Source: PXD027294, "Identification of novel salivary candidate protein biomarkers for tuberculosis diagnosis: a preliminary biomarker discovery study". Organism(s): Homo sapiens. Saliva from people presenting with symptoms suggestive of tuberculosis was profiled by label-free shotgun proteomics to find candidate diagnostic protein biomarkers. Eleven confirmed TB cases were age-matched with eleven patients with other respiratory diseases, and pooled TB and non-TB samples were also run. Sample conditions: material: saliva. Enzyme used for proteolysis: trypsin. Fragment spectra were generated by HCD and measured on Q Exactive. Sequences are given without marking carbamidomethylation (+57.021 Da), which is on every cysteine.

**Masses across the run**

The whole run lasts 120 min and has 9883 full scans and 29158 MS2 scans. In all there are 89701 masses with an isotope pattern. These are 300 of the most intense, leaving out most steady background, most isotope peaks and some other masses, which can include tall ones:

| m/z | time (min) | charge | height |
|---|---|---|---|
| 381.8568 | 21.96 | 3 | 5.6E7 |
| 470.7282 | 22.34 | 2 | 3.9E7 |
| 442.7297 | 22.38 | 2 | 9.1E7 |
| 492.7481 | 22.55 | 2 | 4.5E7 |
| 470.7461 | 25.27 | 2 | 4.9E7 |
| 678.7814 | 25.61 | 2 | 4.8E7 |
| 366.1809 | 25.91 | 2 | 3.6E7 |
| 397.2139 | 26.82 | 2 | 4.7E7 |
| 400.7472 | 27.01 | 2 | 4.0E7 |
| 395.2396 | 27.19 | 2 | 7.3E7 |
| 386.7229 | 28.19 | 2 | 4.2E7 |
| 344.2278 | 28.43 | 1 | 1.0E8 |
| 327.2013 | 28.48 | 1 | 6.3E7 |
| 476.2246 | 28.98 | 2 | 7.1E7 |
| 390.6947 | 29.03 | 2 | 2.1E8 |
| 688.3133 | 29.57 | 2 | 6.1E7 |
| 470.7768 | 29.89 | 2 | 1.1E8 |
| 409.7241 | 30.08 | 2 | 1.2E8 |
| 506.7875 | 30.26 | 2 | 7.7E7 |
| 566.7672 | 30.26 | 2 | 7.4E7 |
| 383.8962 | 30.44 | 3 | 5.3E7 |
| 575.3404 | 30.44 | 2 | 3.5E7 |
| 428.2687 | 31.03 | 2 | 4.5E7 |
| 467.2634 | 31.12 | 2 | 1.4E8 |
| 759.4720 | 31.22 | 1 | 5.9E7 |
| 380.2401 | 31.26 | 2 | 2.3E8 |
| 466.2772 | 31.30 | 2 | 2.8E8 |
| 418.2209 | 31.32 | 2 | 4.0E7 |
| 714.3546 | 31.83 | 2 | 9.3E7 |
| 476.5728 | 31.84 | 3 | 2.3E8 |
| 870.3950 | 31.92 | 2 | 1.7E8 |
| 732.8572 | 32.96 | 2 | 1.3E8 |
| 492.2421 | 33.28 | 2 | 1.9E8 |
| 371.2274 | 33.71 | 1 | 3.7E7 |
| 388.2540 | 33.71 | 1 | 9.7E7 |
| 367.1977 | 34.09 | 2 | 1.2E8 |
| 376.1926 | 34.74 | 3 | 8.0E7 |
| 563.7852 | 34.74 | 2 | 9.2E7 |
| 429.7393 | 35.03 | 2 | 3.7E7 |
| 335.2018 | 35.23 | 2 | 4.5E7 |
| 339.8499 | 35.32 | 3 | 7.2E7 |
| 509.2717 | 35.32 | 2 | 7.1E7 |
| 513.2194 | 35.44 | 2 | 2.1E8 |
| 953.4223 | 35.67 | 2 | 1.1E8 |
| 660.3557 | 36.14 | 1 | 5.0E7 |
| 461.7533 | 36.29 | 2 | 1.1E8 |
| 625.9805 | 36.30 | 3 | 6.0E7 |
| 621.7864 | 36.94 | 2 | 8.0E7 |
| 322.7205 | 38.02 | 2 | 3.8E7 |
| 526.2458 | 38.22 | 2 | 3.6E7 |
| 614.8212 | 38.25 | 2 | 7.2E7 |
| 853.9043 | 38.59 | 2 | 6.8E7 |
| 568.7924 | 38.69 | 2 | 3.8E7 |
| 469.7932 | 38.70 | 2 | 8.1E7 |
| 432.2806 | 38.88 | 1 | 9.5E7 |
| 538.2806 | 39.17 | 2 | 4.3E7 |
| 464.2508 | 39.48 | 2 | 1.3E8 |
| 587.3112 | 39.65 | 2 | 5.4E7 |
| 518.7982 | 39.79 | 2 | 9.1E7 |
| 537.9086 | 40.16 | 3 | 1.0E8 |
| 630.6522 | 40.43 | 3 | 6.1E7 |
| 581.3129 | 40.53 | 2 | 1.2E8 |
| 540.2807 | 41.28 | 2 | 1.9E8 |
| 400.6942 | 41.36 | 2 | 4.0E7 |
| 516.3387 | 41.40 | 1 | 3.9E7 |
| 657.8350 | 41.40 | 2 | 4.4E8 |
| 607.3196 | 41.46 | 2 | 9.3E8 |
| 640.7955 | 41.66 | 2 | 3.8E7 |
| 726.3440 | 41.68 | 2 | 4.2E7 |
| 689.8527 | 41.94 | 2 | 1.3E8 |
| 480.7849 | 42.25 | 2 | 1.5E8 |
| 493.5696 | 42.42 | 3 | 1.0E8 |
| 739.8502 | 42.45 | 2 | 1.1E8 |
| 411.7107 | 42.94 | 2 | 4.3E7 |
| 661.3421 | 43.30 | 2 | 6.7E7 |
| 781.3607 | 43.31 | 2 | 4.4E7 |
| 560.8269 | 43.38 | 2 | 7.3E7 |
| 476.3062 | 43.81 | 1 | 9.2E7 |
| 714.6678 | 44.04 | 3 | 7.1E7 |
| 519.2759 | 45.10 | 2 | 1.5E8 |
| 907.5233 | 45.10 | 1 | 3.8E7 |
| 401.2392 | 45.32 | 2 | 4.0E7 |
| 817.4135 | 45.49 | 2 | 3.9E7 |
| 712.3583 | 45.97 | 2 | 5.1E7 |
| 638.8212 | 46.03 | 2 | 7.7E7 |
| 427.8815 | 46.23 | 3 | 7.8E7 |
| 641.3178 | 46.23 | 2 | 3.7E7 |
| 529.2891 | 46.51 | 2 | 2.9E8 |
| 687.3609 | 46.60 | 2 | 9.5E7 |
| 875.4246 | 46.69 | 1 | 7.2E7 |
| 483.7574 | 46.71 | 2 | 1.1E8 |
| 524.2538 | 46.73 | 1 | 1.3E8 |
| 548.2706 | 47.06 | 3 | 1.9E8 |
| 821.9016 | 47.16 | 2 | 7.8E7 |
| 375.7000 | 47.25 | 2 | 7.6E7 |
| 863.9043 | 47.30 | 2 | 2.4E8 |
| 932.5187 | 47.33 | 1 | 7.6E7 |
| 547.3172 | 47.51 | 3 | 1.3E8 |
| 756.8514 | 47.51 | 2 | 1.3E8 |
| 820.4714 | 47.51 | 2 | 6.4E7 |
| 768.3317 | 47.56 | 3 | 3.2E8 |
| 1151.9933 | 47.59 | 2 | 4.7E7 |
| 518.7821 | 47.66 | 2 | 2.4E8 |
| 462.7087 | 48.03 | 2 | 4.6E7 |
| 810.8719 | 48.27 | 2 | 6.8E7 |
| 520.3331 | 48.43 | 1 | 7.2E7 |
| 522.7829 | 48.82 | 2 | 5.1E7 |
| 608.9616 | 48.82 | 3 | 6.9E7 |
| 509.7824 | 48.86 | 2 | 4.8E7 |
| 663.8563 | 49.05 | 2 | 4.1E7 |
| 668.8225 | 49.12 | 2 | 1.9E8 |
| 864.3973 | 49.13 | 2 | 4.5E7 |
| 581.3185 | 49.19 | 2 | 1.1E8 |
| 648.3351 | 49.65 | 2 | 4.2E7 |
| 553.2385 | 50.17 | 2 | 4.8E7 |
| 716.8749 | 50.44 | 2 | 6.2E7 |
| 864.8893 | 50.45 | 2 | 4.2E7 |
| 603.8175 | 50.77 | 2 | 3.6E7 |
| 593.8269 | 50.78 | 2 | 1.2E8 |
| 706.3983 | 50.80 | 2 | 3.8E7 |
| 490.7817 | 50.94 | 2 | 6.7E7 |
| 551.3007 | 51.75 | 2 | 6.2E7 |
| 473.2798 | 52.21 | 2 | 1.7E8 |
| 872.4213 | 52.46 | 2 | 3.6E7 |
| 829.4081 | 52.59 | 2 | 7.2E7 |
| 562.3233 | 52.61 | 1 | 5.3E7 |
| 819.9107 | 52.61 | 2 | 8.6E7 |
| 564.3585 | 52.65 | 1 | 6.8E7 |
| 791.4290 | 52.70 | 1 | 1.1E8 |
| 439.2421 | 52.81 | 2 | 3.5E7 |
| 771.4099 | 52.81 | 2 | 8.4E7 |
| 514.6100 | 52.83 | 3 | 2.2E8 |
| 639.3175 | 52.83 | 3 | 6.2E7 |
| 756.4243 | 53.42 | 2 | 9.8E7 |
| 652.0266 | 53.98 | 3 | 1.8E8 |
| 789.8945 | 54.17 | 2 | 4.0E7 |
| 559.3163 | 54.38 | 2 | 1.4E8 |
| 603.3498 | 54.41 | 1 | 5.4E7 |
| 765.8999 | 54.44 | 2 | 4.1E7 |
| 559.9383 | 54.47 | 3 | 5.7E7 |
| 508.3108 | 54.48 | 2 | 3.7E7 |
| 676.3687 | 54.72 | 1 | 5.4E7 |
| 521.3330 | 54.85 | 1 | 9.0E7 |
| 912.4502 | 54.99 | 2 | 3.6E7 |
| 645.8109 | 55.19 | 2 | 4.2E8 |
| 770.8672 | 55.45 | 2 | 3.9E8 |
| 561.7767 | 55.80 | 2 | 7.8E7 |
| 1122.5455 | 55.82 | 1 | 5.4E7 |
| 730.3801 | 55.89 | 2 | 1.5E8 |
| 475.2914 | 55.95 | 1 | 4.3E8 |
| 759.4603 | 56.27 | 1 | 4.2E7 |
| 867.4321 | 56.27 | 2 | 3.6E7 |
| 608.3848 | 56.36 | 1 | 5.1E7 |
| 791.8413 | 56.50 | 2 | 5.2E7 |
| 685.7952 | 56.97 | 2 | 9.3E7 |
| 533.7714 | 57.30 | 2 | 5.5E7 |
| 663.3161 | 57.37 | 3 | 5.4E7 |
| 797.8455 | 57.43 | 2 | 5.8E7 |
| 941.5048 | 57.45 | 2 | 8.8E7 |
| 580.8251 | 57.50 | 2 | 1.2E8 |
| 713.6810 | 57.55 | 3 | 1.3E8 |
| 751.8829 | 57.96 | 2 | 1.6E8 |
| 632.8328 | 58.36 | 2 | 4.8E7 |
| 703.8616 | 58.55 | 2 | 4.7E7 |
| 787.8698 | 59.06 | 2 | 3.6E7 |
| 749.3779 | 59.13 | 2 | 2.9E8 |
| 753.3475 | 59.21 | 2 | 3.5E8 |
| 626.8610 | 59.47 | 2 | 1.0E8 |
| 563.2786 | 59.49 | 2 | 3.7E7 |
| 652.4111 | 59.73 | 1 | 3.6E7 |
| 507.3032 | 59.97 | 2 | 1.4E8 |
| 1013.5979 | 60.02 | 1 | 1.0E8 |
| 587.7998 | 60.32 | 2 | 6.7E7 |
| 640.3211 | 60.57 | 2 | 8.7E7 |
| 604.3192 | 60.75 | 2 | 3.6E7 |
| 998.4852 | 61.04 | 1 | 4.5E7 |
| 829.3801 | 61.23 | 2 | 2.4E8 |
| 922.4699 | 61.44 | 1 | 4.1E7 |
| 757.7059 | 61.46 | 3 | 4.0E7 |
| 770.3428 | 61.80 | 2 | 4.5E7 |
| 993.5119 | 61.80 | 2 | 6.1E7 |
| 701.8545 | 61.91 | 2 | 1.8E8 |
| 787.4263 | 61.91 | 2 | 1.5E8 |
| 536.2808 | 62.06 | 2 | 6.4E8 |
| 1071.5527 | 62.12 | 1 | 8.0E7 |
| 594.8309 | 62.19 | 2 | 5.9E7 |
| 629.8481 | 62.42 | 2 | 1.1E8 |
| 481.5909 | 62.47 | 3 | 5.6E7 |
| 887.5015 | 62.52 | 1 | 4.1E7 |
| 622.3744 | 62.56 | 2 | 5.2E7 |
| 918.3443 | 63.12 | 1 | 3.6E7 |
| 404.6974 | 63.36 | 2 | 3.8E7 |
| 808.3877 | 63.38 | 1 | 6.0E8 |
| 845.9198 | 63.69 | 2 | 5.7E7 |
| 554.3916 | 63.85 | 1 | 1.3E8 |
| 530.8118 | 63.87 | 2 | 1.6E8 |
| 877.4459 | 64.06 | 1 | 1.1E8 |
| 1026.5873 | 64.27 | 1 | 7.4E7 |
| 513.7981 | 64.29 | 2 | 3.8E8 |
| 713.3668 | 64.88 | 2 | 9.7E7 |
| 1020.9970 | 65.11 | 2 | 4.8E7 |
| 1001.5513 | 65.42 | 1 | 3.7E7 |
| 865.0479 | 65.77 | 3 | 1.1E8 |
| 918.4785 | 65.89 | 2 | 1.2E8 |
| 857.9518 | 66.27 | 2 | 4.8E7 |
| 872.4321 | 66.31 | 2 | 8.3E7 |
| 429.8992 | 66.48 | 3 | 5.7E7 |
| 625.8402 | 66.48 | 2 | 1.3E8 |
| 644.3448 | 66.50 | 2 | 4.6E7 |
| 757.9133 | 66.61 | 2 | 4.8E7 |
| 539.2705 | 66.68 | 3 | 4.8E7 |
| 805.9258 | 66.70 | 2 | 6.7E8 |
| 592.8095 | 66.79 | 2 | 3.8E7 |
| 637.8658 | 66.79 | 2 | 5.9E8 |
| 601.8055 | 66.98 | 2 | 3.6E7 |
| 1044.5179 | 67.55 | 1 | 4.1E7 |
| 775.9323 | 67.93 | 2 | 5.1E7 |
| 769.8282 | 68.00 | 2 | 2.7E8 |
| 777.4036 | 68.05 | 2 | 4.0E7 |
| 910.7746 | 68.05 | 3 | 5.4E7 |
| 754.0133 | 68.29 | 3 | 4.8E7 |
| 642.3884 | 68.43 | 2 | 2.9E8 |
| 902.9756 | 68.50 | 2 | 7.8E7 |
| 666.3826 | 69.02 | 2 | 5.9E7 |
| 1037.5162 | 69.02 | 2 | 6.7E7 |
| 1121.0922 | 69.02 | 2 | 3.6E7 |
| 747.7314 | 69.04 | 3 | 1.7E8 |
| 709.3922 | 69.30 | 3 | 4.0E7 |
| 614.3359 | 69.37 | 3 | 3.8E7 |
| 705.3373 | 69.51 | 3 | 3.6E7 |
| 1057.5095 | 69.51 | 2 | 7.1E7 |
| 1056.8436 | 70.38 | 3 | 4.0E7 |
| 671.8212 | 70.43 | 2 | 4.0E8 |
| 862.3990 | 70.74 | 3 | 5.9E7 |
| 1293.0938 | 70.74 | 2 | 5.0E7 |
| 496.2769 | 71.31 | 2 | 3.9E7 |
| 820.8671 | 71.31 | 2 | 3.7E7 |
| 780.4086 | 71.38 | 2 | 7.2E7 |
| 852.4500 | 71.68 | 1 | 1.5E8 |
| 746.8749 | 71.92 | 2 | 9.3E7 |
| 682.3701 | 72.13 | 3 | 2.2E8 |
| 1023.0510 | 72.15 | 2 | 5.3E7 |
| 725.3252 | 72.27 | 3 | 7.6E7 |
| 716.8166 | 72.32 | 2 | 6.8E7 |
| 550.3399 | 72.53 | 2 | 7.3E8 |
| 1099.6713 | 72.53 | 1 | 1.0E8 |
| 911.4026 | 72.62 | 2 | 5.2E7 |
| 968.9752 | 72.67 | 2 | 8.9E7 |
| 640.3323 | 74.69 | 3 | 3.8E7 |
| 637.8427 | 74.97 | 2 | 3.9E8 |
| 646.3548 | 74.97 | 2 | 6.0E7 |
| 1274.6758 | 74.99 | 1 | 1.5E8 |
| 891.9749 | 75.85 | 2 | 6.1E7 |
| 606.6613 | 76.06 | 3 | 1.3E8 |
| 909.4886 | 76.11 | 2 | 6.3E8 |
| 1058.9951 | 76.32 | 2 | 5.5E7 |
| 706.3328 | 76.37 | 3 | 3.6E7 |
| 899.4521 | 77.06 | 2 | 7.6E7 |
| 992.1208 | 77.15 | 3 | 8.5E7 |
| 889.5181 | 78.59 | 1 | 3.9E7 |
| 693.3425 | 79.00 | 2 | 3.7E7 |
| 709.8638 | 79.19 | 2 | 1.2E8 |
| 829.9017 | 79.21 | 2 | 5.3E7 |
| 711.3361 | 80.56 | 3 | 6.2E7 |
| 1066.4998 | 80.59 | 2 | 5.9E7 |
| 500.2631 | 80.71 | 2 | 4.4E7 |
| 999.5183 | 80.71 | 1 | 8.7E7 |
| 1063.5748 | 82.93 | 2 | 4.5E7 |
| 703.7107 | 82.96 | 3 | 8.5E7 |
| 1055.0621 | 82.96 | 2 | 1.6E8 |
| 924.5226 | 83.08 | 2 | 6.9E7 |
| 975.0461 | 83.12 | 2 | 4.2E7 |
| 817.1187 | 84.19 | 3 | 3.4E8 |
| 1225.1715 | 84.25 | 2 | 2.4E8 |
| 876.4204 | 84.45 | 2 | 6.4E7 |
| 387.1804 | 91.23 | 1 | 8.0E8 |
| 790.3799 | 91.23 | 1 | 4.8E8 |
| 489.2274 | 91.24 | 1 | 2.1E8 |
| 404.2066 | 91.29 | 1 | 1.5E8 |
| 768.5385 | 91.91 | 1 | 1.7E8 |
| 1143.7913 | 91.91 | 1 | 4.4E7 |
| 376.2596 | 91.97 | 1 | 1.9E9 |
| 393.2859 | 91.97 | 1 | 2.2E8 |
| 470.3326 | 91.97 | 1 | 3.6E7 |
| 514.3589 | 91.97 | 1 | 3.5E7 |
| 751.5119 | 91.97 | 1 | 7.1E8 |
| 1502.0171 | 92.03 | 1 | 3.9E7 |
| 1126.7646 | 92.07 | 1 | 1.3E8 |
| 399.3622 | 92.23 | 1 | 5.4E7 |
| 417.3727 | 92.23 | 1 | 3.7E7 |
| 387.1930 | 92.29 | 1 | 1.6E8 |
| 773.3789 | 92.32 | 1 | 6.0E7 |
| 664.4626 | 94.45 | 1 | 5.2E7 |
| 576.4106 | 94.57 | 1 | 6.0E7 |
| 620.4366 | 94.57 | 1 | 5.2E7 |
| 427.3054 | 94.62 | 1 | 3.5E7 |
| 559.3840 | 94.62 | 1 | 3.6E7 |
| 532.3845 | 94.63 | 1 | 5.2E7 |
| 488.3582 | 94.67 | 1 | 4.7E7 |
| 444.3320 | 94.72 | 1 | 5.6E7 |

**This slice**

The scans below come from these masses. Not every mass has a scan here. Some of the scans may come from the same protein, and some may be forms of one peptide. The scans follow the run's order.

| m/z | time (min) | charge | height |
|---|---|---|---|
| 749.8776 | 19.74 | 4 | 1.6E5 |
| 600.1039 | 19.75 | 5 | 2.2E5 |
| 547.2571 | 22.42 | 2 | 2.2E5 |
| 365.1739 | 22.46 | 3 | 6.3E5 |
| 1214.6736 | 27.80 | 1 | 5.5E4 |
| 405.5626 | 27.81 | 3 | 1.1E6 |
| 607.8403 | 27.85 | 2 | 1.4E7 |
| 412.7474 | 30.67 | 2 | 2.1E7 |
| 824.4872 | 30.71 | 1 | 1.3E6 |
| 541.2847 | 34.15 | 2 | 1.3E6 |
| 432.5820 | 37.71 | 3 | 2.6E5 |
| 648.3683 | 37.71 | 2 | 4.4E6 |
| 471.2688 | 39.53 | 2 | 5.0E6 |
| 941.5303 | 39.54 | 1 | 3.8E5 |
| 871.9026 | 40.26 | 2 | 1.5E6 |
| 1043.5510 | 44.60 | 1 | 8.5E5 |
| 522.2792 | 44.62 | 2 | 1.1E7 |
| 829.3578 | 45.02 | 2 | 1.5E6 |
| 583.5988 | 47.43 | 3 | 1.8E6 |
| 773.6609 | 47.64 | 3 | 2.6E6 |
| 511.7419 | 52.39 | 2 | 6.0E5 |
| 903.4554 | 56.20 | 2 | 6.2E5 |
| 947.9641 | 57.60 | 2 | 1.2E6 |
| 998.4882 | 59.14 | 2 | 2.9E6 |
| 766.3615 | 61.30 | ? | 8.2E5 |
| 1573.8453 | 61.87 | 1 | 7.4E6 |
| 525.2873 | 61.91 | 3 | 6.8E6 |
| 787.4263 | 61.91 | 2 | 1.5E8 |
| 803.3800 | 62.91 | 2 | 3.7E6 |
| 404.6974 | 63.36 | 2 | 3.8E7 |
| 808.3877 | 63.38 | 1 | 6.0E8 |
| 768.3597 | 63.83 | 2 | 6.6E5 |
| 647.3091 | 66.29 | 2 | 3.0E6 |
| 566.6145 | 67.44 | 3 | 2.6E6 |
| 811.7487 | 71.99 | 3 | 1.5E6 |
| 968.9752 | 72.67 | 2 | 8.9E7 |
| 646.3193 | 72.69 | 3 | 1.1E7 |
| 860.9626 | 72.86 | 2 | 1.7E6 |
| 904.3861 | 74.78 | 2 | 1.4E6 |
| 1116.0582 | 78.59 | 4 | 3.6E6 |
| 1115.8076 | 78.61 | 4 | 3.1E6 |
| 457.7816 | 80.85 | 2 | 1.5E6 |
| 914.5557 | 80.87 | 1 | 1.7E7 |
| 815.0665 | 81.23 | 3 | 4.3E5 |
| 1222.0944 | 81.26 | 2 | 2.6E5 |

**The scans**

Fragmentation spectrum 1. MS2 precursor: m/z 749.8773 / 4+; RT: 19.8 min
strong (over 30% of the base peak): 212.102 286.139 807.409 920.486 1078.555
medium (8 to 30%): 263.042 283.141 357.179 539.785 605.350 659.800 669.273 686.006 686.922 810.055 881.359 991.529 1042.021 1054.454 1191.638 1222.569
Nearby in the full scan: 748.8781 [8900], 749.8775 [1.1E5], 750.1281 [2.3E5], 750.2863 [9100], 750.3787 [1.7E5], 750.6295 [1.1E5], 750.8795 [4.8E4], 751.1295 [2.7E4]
Rank 1: VADALTNAVAHVDDMPNALSALSDLHAHK
ID confidence: 90%
What each peak is: y5 at 605.350, y7 at 807.409, y8 at 920.486, y9 at 991.529, y10 at 1078.555, y10++ at 539.785, y11 at 1191.638, b3 at 286.139, b4 at 357.179, internal PN at 212.102, internal PNA at 283.141

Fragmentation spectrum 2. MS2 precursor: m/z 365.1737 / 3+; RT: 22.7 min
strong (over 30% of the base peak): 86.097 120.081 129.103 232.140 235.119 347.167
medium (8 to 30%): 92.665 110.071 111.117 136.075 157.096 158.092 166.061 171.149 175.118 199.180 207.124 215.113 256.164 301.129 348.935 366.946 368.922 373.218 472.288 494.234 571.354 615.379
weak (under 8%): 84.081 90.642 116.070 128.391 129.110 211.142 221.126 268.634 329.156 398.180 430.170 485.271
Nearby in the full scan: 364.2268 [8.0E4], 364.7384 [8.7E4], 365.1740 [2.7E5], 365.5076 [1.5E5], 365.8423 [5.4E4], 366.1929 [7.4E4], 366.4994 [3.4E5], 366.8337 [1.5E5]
Rank 1: PHYTTFDGR
ID confidence: 99%
What each peak is: y1 at 175.118, y2 at 232.140, y3 at 347.167, y4 at 494.234, b2 at 235.119, b3 at 398.180, y1-NH3 at 158.092, y2-NH3 at 215.113, y3-H2O at 329.156, a2 at 207.124, internal HY at 301.129, immonium H at 110.071, immonium F at 120.081, immonium Y at 136.075

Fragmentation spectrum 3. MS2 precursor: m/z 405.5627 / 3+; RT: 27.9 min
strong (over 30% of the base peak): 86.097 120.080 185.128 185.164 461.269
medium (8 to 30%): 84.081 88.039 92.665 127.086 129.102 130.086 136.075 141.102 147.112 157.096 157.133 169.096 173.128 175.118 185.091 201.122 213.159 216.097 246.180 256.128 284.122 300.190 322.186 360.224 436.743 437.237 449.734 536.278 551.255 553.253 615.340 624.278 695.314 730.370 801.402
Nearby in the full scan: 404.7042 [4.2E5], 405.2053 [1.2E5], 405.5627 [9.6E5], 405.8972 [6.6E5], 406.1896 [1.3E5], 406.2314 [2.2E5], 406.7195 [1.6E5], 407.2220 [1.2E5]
Rank 1: VLSPADK[+43.0058]TNVK
ID confidence: 90%
What each peak is: y1 at 147.112, y2 at 246.180, y3 at 360.224, y4 at 461.269, b2 at 213.159, b3 at 300.190, y1-H2O at 129.102, y1-NH3 at 130.086, y5-NH3 at 615.340, y6-NH3 at 730.370, y7-NH3 at 801.402, y8-NH3++ at 449.734, a2 at 185.164, internal SPA at 256.128, internal PAD at 284.122, immonium K-NH3 at 84.081, immonium L/I at 86.097, immonium D at 88.039

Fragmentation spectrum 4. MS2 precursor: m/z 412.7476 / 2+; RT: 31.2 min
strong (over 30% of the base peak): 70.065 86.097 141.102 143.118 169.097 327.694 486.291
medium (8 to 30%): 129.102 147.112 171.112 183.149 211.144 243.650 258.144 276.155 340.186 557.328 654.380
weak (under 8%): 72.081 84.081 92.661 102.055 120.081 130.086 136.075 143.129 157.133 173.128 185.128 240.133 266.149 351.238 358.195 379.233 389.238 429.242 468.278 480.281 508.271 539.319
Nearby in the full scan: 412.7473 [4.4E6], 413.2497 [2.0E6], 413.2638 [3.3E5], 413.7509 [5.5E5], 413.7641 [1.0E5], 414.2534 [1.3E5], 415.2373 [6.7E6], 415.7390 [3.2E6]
Rank 1: GLPAPIEK
ID confidence: 99%
What each peak is: y1 at 147.112, y2 at 276.155, y3 at 389.238, y4 at 486.291, y4++ at 243.650, y5 at 557.328, y6 at 654.380, y6++ at 327.694, b2 at 171.112, y1-H2O at 129.102, y1-NH3 at 130.086, y2-H2O at 258.144, y4-H2O at 468.278, y5-H2O at 539.319, a2 at 143.118, internal PA-CO at 141.102, internal PA at 169.097, internal LP-CO at 183.149, internal LP at 211.144, internal PAP at 266.149, internal PIE at 340.186, internal LPAP at 379.233, internal PAPIE at 508.271, immonium P at 70.065, immonium K-NH3 at 84.081, immonium L/I at 86.097, immonium E at 102.055

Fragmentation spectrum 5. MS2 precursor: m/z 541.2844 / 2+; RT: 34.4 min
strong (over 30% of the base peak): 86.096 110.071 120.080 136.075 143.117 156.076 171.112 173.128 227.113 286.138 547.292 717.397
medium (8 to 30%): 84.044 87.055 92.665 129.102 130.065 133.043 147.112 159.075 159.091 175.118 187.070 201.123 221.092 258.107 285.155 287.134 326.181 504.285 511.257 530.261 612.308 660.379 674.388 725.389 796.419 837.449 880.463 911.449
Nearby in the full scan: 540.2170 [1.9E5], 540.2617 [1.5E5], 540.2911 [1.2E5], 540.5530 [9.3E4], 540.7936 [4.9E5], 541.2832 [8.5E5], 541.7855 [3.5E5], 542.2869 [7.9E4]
Rank 1: VADALTNAVAH
ID confidence: 99%
What each peak is: y1 at 156.076, y2 at 227.113, y3 at 326.181, y5 at 511.257, y6 at 612.308, y7 at 725.389, y8 at 796.419, y9 at 911.449, b2 at 171.112, b3 at 286.138, b9-H2O at 837.449, a2 at 143.117, internal AD-CO at 159.075, internal AD at 187.070, internal ADA at 258.107, internal NAV at 285.155, internal TNA at 287.134, immonium L/I at 86.096, immonium N at 87.055, immonium H at 110.071

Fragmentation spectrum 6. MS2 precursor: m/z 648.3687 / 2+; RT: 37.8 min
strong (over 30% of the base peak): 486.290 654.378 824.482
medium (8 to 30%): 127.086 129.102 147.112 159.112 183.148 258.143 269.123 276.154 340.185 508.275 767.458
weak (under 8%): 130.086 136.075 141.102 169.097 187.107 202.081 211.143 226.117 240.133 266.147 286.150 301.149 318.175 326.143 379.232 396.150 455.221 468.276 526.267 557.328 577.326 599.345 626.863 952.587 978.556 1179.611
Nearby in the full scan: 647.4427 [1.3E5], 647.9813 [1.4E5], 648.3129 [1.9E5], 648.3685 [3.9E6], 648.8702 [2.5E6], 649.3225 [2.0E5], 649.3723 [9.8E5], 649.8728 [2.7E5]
Against scan 4, the neutral mass is about 471.24 Da heavier. The peaks in common include scan 4's y1, y2, y4, y5 and y6.
Rank 1: VSNK[+43.0058]GLPAPIEK
ID confidence: 85%
What each peak is: y1 at 147.112, y2 at 276.154, y4 at 486.290, y5 at 557.328, y6 at 654.378, y7 at 767.458, y8 at 824.482, b2 at 187.107, b3 at 301.149, y1-H2O at 129.102, y1-NH3 at 130.086, y2-H2O at 258.143, y4-H2O at 468.276, y9-NH3 at 978.556, b2-H2O at 169.097, b4-NH3 at 455.221, a2 at 159.112, internal LP-CO at 183.148, internal SN at 202.081, internal LP at 211.143, internal PAP at 266.147, internal NK[+43.0058] at 286.150, internal PIE at 340.185, internal LPAP at 379.232, internal PAPIE at 508.275

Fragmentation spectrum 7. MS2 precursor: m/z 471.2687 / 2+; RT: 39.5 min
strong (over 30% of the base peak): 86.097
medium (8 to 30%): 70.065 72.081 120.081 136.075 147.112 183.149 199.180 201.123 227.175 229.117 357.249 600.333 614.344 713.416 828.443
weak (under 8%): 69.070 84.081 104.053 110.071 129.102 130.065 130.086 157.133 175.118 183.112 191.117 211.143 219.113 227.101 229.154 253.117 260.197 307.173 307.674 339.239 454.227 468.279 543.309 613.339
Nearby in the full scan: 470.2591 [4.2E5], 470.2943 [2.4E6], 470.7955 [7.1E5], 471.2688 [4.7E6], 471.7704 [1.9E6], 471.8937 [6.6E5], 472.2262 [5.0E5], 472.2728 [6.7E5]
Rank 1: IDLGGEPIK
ID confidence: 99%
What each peak is: y1 at 147.112, y2 at 260.197, y3 at 357.249, y5 at 543.309, y6 at 600.333, y7 at 713.416, y8 at 828.443, b2 at 229.117, y1-H2O at 129.102, y1-NH3 at 130.086, y3-H2O at 339.239, y4-H2O at 468.279, a2 at 201.123, internal PI-CO at 183.149, internal PI at 211.143, internal EP at 227.101, immonium P at 70.065, immonium K-NH3 at 84.081, immonium L/I at 86.097

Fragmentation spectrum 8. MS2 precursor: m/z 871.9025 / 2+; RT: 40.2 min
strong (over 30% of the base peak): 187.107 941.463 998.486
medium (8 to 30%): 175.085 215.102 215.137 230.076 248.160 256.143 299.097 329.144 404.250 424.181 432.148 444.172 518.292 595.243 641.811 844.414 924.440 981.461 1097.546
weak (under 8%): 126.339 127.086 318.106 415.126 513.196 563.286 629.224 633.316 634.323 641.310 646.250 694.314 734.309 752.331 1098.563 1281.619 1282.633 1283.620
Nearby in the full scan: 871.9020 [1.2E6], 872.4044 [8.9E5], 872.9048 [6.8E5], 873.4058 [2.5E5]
Rank 1: DVNDW[+15.9949]VGPPNDNGVTK
ID confidence: 75%
What each peak is: y2 at 248.160, y4 at 404.250, y5 at 518.292, y6 at 633.316, y8 at 844.414, y9 at 941.463, y10 at 998.486, y11 at 1097.546, b2 at 215.102, b3 at 329.144, b4 at 444.172, b5 at 646.250, y9-NH3 at 924.440, y10-NH3 at 981.461, y12-H2O at 1281.619, y12-H2O++ at 641.310, y12-NH3++ at 641.811, b5-NH3 at 629.224, a2 at 187.107, internal ND at 230.076, internal DW[+15.9949] at 318.106, internal PPND at 424.181, internal NDW[+15.9949] at 432.148, internal PPNDNG at 595.243, y12-H2O isotope at 1282.633

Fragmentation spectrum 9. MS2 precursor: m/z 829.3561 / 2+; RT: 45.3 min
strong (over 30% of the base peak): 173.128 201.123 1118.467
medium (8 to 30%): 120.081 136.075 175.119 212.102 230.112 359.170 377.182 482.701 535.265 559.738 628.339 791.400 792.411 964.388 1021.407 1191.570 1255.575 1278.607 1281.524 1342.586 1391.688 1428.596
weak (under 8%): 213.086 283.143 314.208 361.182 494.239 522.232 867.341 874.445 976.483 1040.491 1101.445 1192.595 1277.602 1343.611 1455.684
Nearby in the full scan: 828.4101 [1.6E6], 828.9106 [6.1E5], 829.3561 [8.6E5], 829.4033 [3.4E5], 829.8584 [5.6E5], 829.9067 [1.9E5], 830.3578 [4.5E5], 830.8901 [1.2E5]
Rank 1: QTFYPGPGCDSLCR
ID confidence: 99%
What each peak is: y1 at 175.119, y4 at 535.265, y7 at 867.341, y8 at 964.388, y8++ at 482.701, y9 at 1021.407, y10 at 1118.467, y10++ at 559.738, y11 at 1281.524, y12 at 1428.596, b2 at 230.112, b3 at 377.182, y10-NH3 at 1101.445, b2-H2O at 212.102, b2-NH3 at 213.086, b3-H2O at 359.170, b4-H2O at 522.232, internal SL-CO at 173.128, internal SL at 201.123, immonium F at 120.081, immonium Y at 136.075

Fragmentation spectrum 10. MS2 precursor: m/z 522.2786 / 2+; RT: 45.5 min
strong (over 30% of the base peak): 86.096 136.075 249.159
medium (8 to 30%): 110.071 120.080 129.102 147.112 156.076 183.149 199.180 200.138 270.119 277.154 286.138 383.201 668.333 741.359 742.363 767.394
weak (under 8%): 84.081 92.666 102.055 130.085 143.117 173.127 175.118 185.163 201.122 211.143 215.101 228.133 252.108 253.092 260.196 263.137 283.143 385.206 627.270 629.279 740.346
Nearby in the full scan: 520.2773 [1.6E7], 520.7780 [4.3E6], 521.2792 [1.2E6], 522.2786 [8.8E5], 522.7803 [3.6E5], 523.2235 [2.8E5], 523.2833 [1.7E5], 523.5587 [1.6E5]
Rank 1: IYVDAVINH
ID confidence: 99%
What each peak is: y1 at 156.076, y2 at 270.119, y3 at 383.201, y6 at 668.333, y7 at 767.394, b2 at 277.154, y2-H2O at 252.108, y2-NH3 at 253.092, a2 at 249.159, internal IN-CO at 200.138, internal VD at 215.101, internal IN at 228.133, internal YV at 263.137, internal VDA at 286.138, internal VDAV at 385.206, immonium L/I at 86.096, immonium H at 110.071, immonium Y at 136.075

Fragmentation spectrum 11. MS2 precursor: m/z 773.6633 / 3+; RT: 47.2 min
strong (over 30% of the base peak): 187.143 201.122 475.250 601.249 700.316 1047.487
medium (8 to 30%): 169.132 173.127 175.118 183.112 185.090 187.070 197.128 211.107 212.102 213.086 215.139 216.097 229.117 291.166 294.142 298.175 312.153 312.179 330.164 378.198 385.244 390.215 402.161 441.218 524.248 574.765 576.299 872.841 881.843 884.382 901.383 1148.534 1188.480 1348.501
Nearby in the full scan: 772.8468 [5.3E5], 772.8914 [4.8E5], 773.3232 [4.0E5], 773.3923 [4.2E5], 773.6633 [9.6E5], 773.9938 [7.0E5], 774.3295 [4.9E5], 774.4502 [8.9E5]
Rank 1: EVTINPDTTCGNDW[+15.9949]VCEHR
ID confidence: 70%
What each peak is: y1 at 175.118, y2 at 312.179, y3 at 441.218, y4 at 601.249, y5 at 700.316, y9 at 1188.480, y10 at 1348.501, y14++ at 881.843, b2 at 229.117, b3 at 330.164, y6-H2O at 884.382, y14-H2O++ at 872.841, b2-H2O at 211.107, b3-H2O at 312.153, a2 at 201.122

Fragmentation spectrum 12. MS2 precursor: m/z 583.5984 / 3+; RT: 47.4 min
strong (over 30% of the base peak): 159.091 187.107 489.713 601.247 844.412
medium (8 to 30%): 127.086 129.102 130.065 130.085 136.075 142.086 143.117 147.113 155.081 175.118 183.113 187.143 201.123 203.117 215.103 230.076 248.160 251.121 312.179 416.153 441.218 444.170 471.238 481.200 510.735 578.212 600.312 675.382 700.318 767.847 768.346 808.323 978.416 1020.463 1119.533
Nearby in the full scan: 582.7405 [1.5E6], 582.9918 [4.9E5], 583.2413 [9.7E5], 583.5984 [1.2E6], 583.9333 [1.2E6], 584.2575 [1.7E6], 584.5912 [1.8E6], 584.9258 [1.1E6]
Rank 1: unidentified

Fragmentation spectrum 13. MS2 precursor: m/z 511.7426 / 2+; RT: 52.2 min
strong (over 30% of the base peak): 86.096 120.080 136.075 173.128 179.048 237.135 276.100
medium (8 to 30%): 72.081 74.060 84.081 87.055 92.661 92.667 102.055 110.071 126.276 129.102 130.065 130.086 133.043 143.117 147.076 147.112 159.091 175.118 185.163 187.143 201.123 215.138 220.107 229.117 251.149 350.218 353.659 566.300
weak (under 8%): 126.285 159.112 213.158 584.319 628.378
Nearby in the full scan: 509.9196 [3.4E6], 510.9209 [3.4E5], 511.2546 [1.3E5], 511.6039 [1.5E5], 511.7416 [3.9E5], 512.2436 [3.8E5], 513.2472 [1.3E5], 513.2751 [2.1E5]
Rank 1: VHLFSYPC
ID confidence: 98%
What each peak is: y1 at 179.048, y2 at 276.100, b2 at 237.135, b3 at 350.218, b5 at 584.319, internal HL at 251.149, immonium V at 72.081, immonium L/I at 86.096, immonium H at 110.071, immonium F at 120.080, immonium C(cam) at 133.043, immonium Y at 136.075

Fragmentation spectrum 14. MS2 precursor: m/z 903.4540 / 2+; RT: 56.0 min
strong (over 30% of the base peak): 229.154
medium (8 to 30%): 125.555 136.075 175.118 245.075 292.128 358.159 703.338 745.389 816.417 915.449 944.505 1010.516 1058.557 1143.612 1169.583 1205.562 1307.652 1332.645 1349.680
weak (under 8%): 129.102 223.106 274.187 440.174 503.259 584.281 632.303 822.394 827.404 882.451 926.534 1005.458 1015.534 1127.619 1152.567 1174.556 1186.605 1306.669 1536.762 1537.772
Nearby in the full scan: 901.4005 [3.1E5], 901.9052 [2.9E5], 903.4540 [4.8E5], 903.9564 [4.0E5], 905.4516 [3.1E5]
Rank 1: EDLVYQAK[+43.0058]LAEQAER
ID confidence: 45%
What each peak is: y1 at 175.118, y4 at 503.259, y5 at 632.303, y6 at 703.338, y7 at 816.417, y9 at 1058.557, y10 at 1186.605, y11 at 1349.680, b2 at 245.075, b3 at 358.159, y10-NH3 at 1169.583, y11-NH3 at 1332.645, immonium Y at 136.075

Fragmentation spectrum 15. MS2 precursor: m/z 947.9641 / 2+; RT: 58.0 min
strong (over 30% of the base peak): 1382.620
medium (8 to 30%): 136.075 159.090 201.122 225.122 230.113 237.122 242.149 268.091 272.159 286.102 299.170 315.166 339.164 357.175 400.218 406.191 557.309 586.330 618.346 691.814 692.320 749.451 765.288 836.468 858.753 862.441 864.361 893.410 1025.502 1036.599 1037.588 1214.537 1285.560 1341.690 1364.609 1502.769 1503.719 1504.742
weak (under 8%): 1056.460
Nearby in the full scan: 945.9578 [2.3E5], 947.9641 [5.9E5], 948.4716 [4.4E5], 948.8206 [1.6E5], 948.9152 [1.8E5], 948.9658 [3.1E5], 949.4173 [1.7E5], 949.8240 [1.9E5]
Rank 1: LQTGLPAGTYCDVISGDK
ID confidence: 98%
What each peak is: y4 at 406.191, y6 at 618.346, y8 at 893.410, y9 at 1056.460, y11 at 1214.537, y12 at 1285.560, y13 at 1382.620, y13++ at 691.814, b2 at 242.149, b4 at 400.218, y13-H2O at 1364.609, b2-NH3 at 225.122, internal IS at 201.122, internal QT at 230.113, internal TGL at 272.159, immonium Y at 136.075, y13++ isotope at 692.320

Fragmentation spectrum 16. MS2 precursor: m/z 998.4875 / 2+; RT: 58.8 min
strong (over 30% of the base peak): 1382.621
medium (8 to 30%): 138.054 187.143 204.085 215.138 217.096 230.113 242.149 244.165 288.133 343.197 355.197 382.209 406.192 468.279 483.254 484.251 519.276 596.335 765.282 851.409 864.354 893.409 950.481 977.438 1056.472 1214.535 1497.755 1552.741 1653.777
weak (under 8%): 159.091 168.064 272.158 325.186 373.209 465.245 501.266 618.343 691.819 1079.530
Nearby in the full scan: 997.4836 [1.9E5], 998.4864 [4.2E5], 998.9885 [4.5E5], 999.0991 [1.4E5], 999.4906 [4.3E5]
Against scan 15, this peptide measures about 101.05 Da heavier. Recurring here: scan 15's y4, y6, y8, y9, y11, y13 and y13++. Shifted by that mass: that scan's b2 to 343.197 (b3 here), b4 to 501.266 (b5 here).
Rank 1: TLQTGLPAGTYCDVISGDK
ID confidence: 99%
What each peak is: y4 at 406.192, y5 at 519.276, y6 at 618.343, y8 at 893.409, y9 at 1056.472, y11 at 1214.535, y13 at 1382.621, y13++ at 691.819, y15 at 1552.741, y16 at 1653.777, b2 at 215.138, b3 at 343.197, b5 at 501.266, b3-H2O at 325.186, b5-H2O at 483.254, b6-H2O at 596.335, a2 at 187.143, internal QT at 230.113, internal LQ at 242.149, internal TGL at 272.158

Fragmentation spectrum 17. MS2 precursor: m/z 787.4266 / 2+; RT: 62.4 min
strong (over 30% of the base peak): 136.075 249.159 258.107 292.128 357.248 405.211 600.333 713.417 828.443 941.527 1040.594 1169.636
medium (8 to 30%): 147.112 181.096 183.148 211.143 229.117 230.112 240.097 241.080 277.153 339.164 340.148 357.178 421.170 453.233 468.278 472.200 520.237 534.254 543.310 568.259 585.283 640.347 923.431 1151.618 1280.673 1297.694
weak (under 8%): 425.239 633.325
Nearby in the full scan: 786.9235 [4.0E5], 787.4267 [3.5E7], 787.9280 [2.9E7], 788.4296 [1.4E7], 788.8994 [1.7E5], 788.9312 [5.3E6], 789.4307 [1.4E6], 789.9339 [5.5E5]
Compared with scan 7, the neutral mass is about 632.32 Da heavier. Recurring here: scan 7's y1, y3, y5, y6, y7 and y8.
Rank 1: IYQEVIDLGGEPIK
ID confidence: 99%
What each peak is: y1 at 147.112, y3 at 357.248, y5 at 543.310, y6 at 600.333, y7 at 713.417, y8 at 828.443, y9 at 941.527, y10 at 1040.594, y11 at 1169.636, y12 at 1297.694, b2 at 277.153, b3 at 405.211, b4 at 534.254, b5 at 633.325, y4-H2O at 468.278, y11-H2O at 1151.618, y12-NH3 at 1280.673, y12-H2O++ at 640.347, a2 at 249.159, internal PI-CO at 183.148, internal PI at 211.143, internal EV at 229.117, internal QE-CO at 230.112, internal QE-H2O at 240.097, internal QE at 258.107, internal YQ at 292.128, internal QEV-H2O at 339.164, internal QEV at 357.178, internal YQE at 421.170, internal YQEV at 520.237, immonium Y at 136.075

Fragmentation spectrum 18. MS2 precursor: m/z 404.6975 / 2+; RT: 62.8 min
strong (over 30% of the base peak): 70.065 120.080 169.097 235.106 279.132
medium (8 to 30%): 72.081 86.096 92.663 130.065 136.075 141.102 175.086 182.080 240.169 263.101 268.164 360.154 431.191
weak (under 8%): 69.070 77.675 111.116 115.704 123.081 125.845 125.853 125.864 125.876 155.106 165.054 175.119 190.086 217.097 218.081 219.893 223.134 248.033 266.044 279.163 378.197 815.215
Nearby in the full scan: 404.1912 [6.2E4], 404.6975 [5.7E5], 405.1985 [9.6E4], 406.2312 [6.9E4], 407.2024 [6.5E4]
Rank 1: DFPAVPY
ID confidence: 95%
What each peak is: y1 at 182.080, y2 at 279.132, y3 at 378.197, b2 at 263.101, b3 at 360.154, b4 at 431.191, a2 at 235.106, internal PA-CO at 141.102, internal PA at 169.097, internal PAV at 268.164, immonium P at 70.065, immonium V at 72.081, immonium F at 120.080, immonium Y at 136.075

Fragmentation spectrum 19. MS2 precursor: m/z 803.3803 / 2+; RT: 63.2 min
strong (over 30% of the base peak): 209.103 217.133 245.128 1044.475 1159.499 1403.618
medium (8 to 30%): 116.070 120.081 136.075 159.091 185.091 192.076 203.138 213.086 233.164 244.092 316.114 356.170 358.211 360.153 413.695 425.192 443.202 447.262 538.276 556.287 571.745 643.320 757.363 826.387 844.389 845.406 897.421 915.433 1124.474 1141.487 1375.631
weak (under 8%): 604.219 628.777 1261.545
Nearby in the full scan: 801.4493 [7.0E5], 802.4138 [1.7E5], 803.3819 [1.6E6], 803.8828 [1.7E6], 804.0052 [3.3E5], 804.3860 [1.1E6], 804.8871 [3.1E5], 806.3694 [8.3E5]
Rank 1: AHFSISNSAEDPFIA
ID confidence: 99%
What each peak is: y2 at 203.138, y4 at 447.262, b2 at 209.103, b3 at 356.170, b4 at 443.202, b5 at 556.287, b6 at 643.320, b7 at 757.363, b8 at 844.389, b9 at 915.433, b10 at 1044.475, b11 at 1159.499, b12++ at 628.777, b13 at 1403.618, b4-H2O at 425.192, b5-H2O at 538.276, b8-H2O at 826.387, b8-H2O++ at 413.695, b9-H2O at 897.421, b11-H2O at 1141.487, b11-NH3++ at 571.745, a13 at 1375.631, internal DP-CO at 185.091, internal DP at 213.086, internal PF-CO at 217.133, internal PF at 245.128, internal AED at 316.114, internal PFI at 358.211, internal DPF at 360.153, immonium F at 120.081

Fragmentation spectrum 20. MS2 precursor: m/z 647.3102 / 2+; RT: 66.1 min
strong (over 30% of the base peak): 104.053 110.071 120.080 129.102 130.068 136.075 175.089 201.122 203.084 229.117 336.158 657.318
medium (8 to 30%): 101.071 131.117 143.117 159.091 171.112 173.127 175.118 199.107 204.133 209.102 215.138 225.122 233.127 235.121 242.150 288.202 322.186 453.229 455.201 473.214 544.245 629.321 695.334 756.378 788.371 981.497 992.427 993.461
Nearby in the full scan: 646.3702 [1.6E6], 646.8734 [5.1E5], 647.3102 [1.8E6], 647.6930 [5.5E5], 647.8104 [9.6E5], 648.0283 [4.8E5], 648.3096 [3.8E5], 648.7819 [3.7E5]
Rank 1: MAVGFMLAHPYG
ID confidence: 85%
What each peak is: y3 at 336.158, y4 at 473.214, y5 at 544.245, y7 at 788.371, b2 at 203.084, y4-H2O at 455.201, a2 at 175.089, internal AV-CO at 143.117, internal AV at 171.112, internal AH at 209.102, internal LAH at 322.186, internal MLAH at 453.229, immonium M at 104.053, immonium H at 110.071, immonium F at 120.080, immonium Y at 136.075

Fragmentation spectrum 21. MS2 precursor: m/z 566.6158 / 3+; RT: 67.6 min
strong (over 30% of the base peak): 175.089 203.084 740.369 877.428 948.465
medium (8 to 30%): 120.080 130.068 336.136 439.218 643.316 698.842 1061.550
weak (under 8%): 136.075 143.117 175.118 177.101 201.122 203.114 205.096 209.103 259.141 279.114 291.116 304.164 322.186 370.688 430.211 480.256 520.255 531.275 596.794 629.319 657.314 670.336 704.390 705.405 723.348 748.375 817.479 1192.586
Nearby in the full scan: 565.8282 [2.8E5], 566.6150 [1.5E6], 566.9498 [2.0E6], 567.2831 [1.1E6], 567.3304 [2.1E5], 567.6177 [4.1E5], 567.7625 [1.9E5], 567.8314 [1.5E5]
Compared with scan 20, this peptide measures about 404.22 Da heavier. Recurring here: that scan's b2. Moved by the same mass: scan 20's y3 to 740.369 (y6 here), y4 to 877.428 (y7 here), y5 to 948.465 (y8 here), y7 to 1192.586 (y10 here).
Rank 1: MAVGFMLAHPYGFTR
ID confidence: 99%
What each peak is: y1 at 175.118, y4 at 480.256, y5 at 643.316, y6 at 740.369, y6++ at 370.688, y7 at 877.428, y7++ at 439.218, y8 at 948.465, y9 at 1061.550, y9++ at 531.275, y10 at 1192.586, y10++ at 596.794, y11++ at 670.336, y12++ at 698.842, y13++ at 748.375, b2 at 203.084, y2-NH3 at 259.141, y3-H2O++ at 203.114, y6-NH3 at 723.348, y7-H2O++ at 430.211, a2 at 175.089, internal GF-CO at 177.101, internal GF at 205.096, internal AH at 209.103, internal FM at 279.114, internal VGF at 304.164, internal LAH at 322.186, internal GFM at 336.136, immonium F at 120.080, immonium Y at 136.075

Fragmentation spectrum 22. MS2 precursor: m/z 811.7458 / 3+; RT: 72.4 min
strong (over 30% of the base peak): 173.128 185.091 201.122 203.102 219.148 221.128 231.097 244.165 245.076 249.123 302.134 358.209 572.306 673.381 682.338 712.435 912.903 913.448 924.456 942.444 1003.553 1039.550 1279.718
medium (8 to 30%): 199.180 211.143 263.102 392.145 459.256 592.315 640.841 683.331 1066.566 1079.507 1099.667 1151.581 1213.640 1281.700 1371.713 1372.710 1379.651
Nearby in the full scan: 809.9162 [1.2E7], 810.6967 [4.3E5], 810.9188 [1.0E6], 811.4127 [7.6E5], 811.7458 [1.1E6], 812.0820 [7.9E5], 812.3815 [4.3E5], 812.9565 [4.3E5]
Rank 1: TEAVGQVHIFFQDGMVTLTPNK with an M+1 precursor
ID confidence: 50%
Other possibilities: TEAVGQVHIFFQ[+0.9840]DGMVTLTPNK (5%)
What each peak is for the first candidate: y3 at 358.209, y4 at 459.256, y6 at 673.381, b2 at 231.097, b3 at 302.134, y4-H2O++ at 221.128, a2 at 203.102

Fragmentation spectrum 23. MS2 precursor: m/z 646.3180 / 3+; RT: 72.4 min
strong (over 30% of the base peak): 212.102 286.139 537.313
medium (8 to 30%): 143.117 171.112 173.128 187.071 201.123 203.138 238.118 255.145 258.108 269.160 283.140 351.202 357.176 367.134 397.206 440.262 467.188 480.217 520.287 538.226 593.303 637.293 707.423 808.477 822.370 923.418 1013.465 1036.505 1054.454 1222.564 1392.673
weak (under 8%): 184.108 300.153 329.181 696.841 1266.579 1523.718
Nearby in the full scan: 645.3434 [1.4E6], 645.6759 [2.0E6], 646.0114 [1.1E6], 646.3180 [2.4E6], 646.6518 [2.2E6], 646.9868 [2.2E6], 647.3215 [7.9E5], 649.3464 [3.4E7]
Rank 1: VADALTNAVAHVDDMPNAL
ID confidence: 90%
What each peak is: y2 at 203.138, b2 at 171.112, b3 at 286.139, b4 at 357.176, b14 at 1392.673, b14++ at 696.841, b15 at 1523.718, y3-NH3 at 300.153, y4-NH3 at 397.206, a2 at 143.117, a4 at 329.181, internal ADA at 258.108, internal PNA at 283.140, internal HVDD at 467.188

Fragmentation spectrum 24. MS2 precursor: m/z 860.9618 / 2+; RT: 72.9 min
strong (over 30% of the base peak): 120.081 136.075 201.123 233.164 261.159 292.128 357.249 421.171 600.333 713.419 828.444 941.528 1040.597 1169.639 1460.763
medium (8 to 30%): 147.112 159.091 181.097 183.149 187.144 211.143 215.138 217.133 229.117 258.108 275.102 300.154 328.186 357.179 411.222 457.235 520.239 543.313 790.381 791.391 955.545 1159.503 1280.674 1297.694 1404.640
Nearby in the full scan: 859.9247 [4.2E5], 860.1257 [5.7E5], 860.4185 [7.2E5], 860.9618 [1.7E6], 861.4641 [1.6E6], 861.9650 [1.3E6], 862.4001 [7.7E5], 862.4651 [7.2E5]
Against scan 17, the neutral mass is about 147.07 Da heavier. Recurring here: scan 17's y5, y6, y7, y8, y9, y10, y11 and y12.
Rank 1: FIYQEVIDLGGEPIK
ID confidence: 99%
What each peak is: y1 at 147.112, y3 at 357.249, y5 at 543.313, y6 at 600.333, y7 at 713.419, y8 at 828.444, y9 at 941.528, y10 at 1040.597, y11 at 1169.639, y12 at 1297.694, y13 at 1460.763, b2 at 261.159, y12-NH3 at 1280.674, a2 at 233.164, internal PI-CO at 183.149, internal EV-CO at 201.123, internal PI at 211.143, internal EV at 229.117, internal QE at 258.108, internal YQ at 292.128, internal VID at 328.186, internal QEV at 357.179, internal YQE at 421.171, internal YQEV at 520.239, immonium F at 120.081, immonium Y at 136.075

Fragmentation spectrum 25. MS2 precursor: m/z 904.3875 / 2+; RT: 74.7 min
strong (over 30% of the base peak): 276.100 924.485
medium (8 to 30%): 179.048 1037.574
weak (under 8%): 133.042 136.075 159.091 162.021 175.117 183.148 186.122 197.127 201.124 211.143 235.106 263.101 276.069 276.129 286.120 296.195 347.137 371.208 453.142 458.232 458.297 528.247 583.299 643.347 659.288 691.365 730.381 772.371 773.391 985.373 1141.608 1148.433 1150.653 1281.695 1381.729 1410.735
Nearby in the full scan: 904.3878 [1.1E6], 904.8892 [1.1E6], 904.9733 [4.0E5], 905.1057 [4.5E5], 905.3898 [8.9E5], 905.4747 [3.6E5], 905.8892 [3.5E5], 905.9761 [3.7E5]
Rank 1: FDFQGTCEYLLSAPC
ID confidence: 90%
What each peak is: y1 at 179.048, y2 at 276.100, y3 at 347.137, b2 at 263.101, b8 at 985.373, b9 at 1148.433, a2 at 235.106, internal LS at 201.124, internal CEY at 453.142, immonium C(cam) at 133.042, immonium Y at 136.075

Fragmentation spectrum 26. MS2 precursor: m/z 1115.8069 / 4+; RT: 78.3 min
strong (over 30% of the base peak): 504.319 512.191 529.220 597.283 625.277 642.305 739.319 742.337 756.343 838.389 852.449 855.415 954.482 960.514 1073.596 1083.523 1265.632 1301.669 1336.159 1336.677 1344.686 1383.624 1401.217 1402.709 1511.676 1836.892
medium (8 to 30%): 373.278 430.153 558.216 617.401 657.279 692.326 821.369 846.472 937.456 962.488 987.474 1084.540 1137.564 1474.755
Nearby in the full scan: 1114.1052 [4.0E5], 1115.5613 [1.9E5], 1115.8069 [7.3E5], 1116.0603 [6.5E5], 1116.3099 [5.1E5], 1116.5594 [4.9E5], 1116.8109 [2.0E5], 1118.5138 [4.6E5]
Rank 1: unidentified

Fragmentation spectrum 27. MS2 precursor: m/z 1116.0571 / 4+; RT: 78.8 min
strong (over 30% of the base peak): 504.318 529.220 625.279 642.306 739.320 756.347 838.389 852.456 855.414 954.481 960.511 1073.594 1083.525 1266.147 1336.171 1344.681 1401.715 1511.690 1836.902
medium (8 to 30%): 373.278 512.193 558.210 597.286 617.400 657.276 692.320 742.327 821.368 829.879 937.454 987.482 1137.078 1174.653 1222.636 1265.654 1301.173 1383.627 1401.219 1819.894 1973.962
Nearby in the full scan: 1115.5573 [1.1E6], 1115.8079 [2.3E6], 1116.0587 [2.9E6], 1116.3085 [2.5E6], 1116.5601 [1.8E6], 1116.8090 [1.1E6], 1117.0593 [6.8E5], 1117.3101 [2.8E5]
Rank 1: LGEDNINVVEGNEQFISASKSIVHP[+15.9949]S[+27.9949]YNSNTLNNDIMLIK
ID confidence: 25%
Other possibilities: LGEDNINVVEGNEQFISASKSIVH[+15.9949]PS[+27.9949]YNSNTLNNDIMLIK (15%)
What each peak is for the first candidate: y3 at 373.278, y4 at 504.318, y5 at 617.400, y8 at 960.511, y9 at 1073.594, b5 at 529.220, b6 at 642.306, b7 at 756.347, b8 at 855.414, b9 at 954.481, b10 at 1083.525, b13 at 1383.627, b14 at 1511.690, b5-NH3 at 512.193, b6-NH3 at 625.279, b7-NH3 at 739.320, b8-NH3 at 838.389, b9-NH3 at 937.454

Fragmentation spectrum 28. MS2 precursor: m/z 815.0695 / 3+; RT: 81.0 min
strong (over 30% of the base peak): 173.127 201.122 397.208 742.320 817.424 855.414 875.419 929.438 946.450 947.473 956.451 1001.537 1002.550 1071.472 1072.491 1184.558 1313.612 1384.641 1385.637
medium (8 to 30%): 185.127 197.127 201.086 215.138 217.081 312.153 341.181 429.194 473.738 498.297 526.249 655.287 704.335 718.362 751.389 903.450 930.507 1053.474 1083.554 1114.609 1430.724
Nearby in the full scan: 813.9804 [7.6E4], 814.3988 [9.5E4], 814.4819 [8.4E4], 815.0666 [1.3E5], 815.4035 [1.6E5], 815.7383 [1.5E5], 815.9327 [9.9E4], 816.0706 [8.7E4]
Rank 1: LAK[+43.0058]AAFDDAIAELDTLSEESYK
ID confidence: 90%
What each peak is: y3 at 397.208, y4 at 526.249, y5 at 655.287, y6 at 742.320, y7 at 855.414, y8 at 956.451, y9 at 1071.472, y10 at 1184.558, y11 at 1313.612, y12 at 1384.641, b2 at 185.127, b5 at 498.297, b8 at 875.419, b9 at 946.450, b9++ at 473.738, y9-H2O at 1053.474, b9-NH3 at 929.438, internal LS-CO at 173.127, internal TL-H2O at 197.127, internal AE at 201.086, internal LS at 201.122, internal TL at 215.138, internal DT at 217.081, internal AELD at 429.194, y12 isotope at 1385.637

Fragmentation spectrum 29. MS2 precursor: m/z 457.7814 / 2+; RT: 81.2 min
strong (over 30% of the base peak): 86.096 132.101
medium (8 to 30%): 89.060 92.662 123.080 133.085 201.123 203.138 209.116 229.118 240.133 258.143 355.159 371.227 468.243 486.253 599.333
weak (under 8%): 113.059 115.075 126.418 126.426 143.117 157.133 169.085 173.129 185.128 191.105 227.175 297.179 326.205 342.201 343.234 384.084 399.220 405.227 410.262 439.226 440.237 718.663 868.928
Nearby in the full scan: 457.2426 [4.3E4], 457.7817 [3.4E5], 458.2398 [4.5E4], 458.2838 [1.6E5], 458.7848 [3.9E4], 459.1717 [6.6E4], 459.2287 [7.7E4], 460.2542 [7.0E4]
Rank 1: LSGLLDLAL
ID confidence: 98%
What each peak is: y1 at 132.101, y2 at 203.138, b2 at 201.123, b3 at 258.143, b4 at 371.227, b6 at 599.333, y2-H2O at 185.128, b3-H2O at 240.133, a2 at 173.129, a4 at 343.234, internal LL at 227.175, internal LD at 229.118, internal LLD at 342.201, internal GLLD at 399.220, immonium L/I at 86.096

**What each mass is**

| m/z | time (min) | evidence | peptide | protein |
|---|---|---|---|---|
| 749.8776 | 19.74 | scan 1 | VADALTNAVAHVDDMPNALSALSDLHAHK | HBA1 (or a close relative) |
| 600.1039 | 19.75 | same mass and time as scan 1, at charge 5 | VADALTNAVAHVDDMPNALSALSDLHAHK | HBA1 (or a close relative) |
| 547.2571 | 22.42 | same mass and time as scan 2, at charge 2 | PHYTTFDGR | FCGBP |
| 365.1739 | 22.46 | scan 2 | PHYTTFDGR | FCGBP |
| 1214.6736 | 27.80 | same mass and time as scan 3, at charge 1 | VLSPADK[+43.0058]TNVK | HBA1 (or a close relative) |
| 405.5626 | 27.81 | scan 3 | VLSPADK[+43.0058]TNVK | HBA1 (or a close relative) |
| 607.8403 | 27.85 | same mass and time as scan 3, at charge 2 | VLSPADK[+43.0058]TNVK | HBA1 (or a close relative) |
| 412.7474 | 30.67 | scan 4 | GLPAPIEK | IGHG2 (or a close relative) |
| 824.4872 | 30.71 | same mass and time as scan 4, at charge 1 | GLPAPIEK | IGHG2 (or a close relative) |
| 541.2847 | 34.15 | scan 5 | VADALTNAVAH | HBA1 (or a close relative) |
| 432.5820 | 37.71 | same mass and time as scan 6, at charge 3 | VSNK[+43.0058]GLPAPIEK | IGHG2 |
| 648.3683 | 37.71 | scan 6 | VSNK[+43.0058]GLPAPIEK | IGHG2 |
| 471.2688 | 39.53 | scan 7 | IDLGGEPIK | AMY1A (or a close relative) |
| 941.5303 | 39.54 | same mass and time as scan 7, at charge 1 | IDLGGEPIK | AMY1A (or a close relative) |
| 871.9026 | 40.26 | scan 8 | DVNDW[+15.9949]VGPPNDNGVTK (uncertain) | AMY1A, if the peptide is right |
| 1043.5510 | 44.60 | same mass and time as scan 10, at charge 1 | IYVDAVINH | AMY1A (or a close relative) |
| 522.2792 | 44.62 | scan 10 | IYVDAVINH | AMY1A (or a close relative) |
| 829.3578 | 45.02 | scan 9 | QTFYPGPGCDSLCR | FCGBP |
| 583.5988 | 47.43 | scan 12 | not assigned | - |
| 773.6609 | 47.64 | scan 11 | EVTINPDTTCGNDW[+15.9949]VCEHR (uncertain) | AMY1A (or a close relative), if the peptide is right |
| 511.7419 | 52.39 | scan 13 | VHLFSYPC | EML2 (or a close relative) |
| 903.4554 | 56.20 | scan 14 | EDLVYQAK[+43.0058]LAEQAER (only a guess) | YWHAE, if the peptide is right |
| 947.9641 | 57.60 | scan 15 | LQTGLPAGTYCDVISGDK | AMY1A (or a close relative) |
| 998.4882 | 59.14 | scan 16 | TLQTGLPAGTYCDVISGDK | AMY1A (or a close relative) |
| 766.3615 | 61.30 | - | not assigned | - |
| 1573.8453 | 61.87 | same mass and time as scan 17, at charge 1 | IYQEVIDLGGEPIK | AMY1A (or a close relative) |
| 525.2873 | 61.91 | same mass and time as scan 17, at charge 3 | IYQEVIDLGGEPIK | AMY1A (or a close relative) |
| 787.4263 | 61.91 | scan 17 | IYQEVIDLGGEPIK | AMY1A (or a close relative) |
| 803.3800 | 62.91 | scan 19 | AHFSISNSAEDPFIA | AMY1A (or a close relative) |
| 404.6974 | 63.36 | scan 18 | DFPAVPY | AMY1A (or a close relative) |
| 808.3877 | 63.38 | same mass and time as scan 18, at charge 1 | DFPAVPY | AMY1A (or a close relative) |
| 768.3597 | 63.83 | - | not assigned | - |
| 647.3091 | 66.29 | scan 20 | MAVGFMLAHPYG | AMY1A (or a close relative) |
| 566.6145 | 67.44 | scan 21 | MAVGFMLAHPYGFTR | AMY1A (or a close relative) |
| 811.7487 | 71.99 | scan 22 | TEAVGQVHIFFQDGMVTLTPNK with an M+1 precursor (uncertain) | FCGBP, if the peptide is right |
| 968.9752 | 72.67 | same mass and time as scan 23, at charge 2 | VADALTNAVAHVDDMPNAL | HBA1 (or a close relative) |
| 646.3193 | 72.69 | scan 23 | VADALTNAVAHVDDMPNAL | HBA1 (or a close relative) |
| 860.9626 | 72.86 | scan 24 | FIYQEVIDLGGEPIK | AMY1A (or a close relative) |
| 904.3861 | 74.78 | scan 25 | FDFQGTCEYLLSAPC | FCGBP |
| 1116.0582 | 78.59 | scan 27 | LGEDNINVVEGNEQFISASKSIVHP[+15.9949]S[+27.9949]YNSNTLNNDIMLIK (only a guess) | PRSS1 of Bos taurus, a contaminant, if the peptide is right |
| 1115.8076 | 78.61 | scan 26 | not assigned | - |
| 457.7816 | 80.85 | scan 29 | LSGLLDLAL | AMY1A |
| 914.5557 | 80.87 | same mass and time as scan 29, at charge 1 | LSGLLDLAL | AMY1A |
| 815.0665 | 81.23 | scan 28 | LAK[+43.0058]AAFDDAIAELDTLSEESYK | YWHAE |
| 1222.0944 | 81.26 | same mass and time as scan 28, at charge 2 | LAK[+43.0058]AAFDDAIAELDTLSEESYK | YWHAE |

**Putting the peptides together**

- Scans 1, 3, 5 and 23: 4 peptides of Hemoglobin subunit alpha (HBA1, P69905). These scans cover residues 2-12 and 63-91 of its 142 residues.
- Scans 2, 9 and 25: 3 peptides of IgGFc-binding protein (FCGBP, Q9Y6R7). These scans cover residues 478-486, 2403-2416 and 3289-3303 of its 5405 residues. Scan 22 may belong here too.
- Scans 4 and 6: 2 peptides of Immunoglobulin heavy constant gamma 2 (IGHG2, P01859). These scans cover residues 202-213 of its 395 residues. 1 of the peptides could also come from a close relative.
- Scans 7, 10, 15, 16, 17, 18, 19, 20, 21, 24 and 29: 11 peptides of Alpha-amylase 1A (AMY1A, P0DUB6). These scans cover residues 108-116, 140-146, 177-185, 244-258, 338-352, 454-472 and 490-504 of its 511 residues. 10 of the peptides could also come from a close relative. Scans 8 and 11 may belong here too.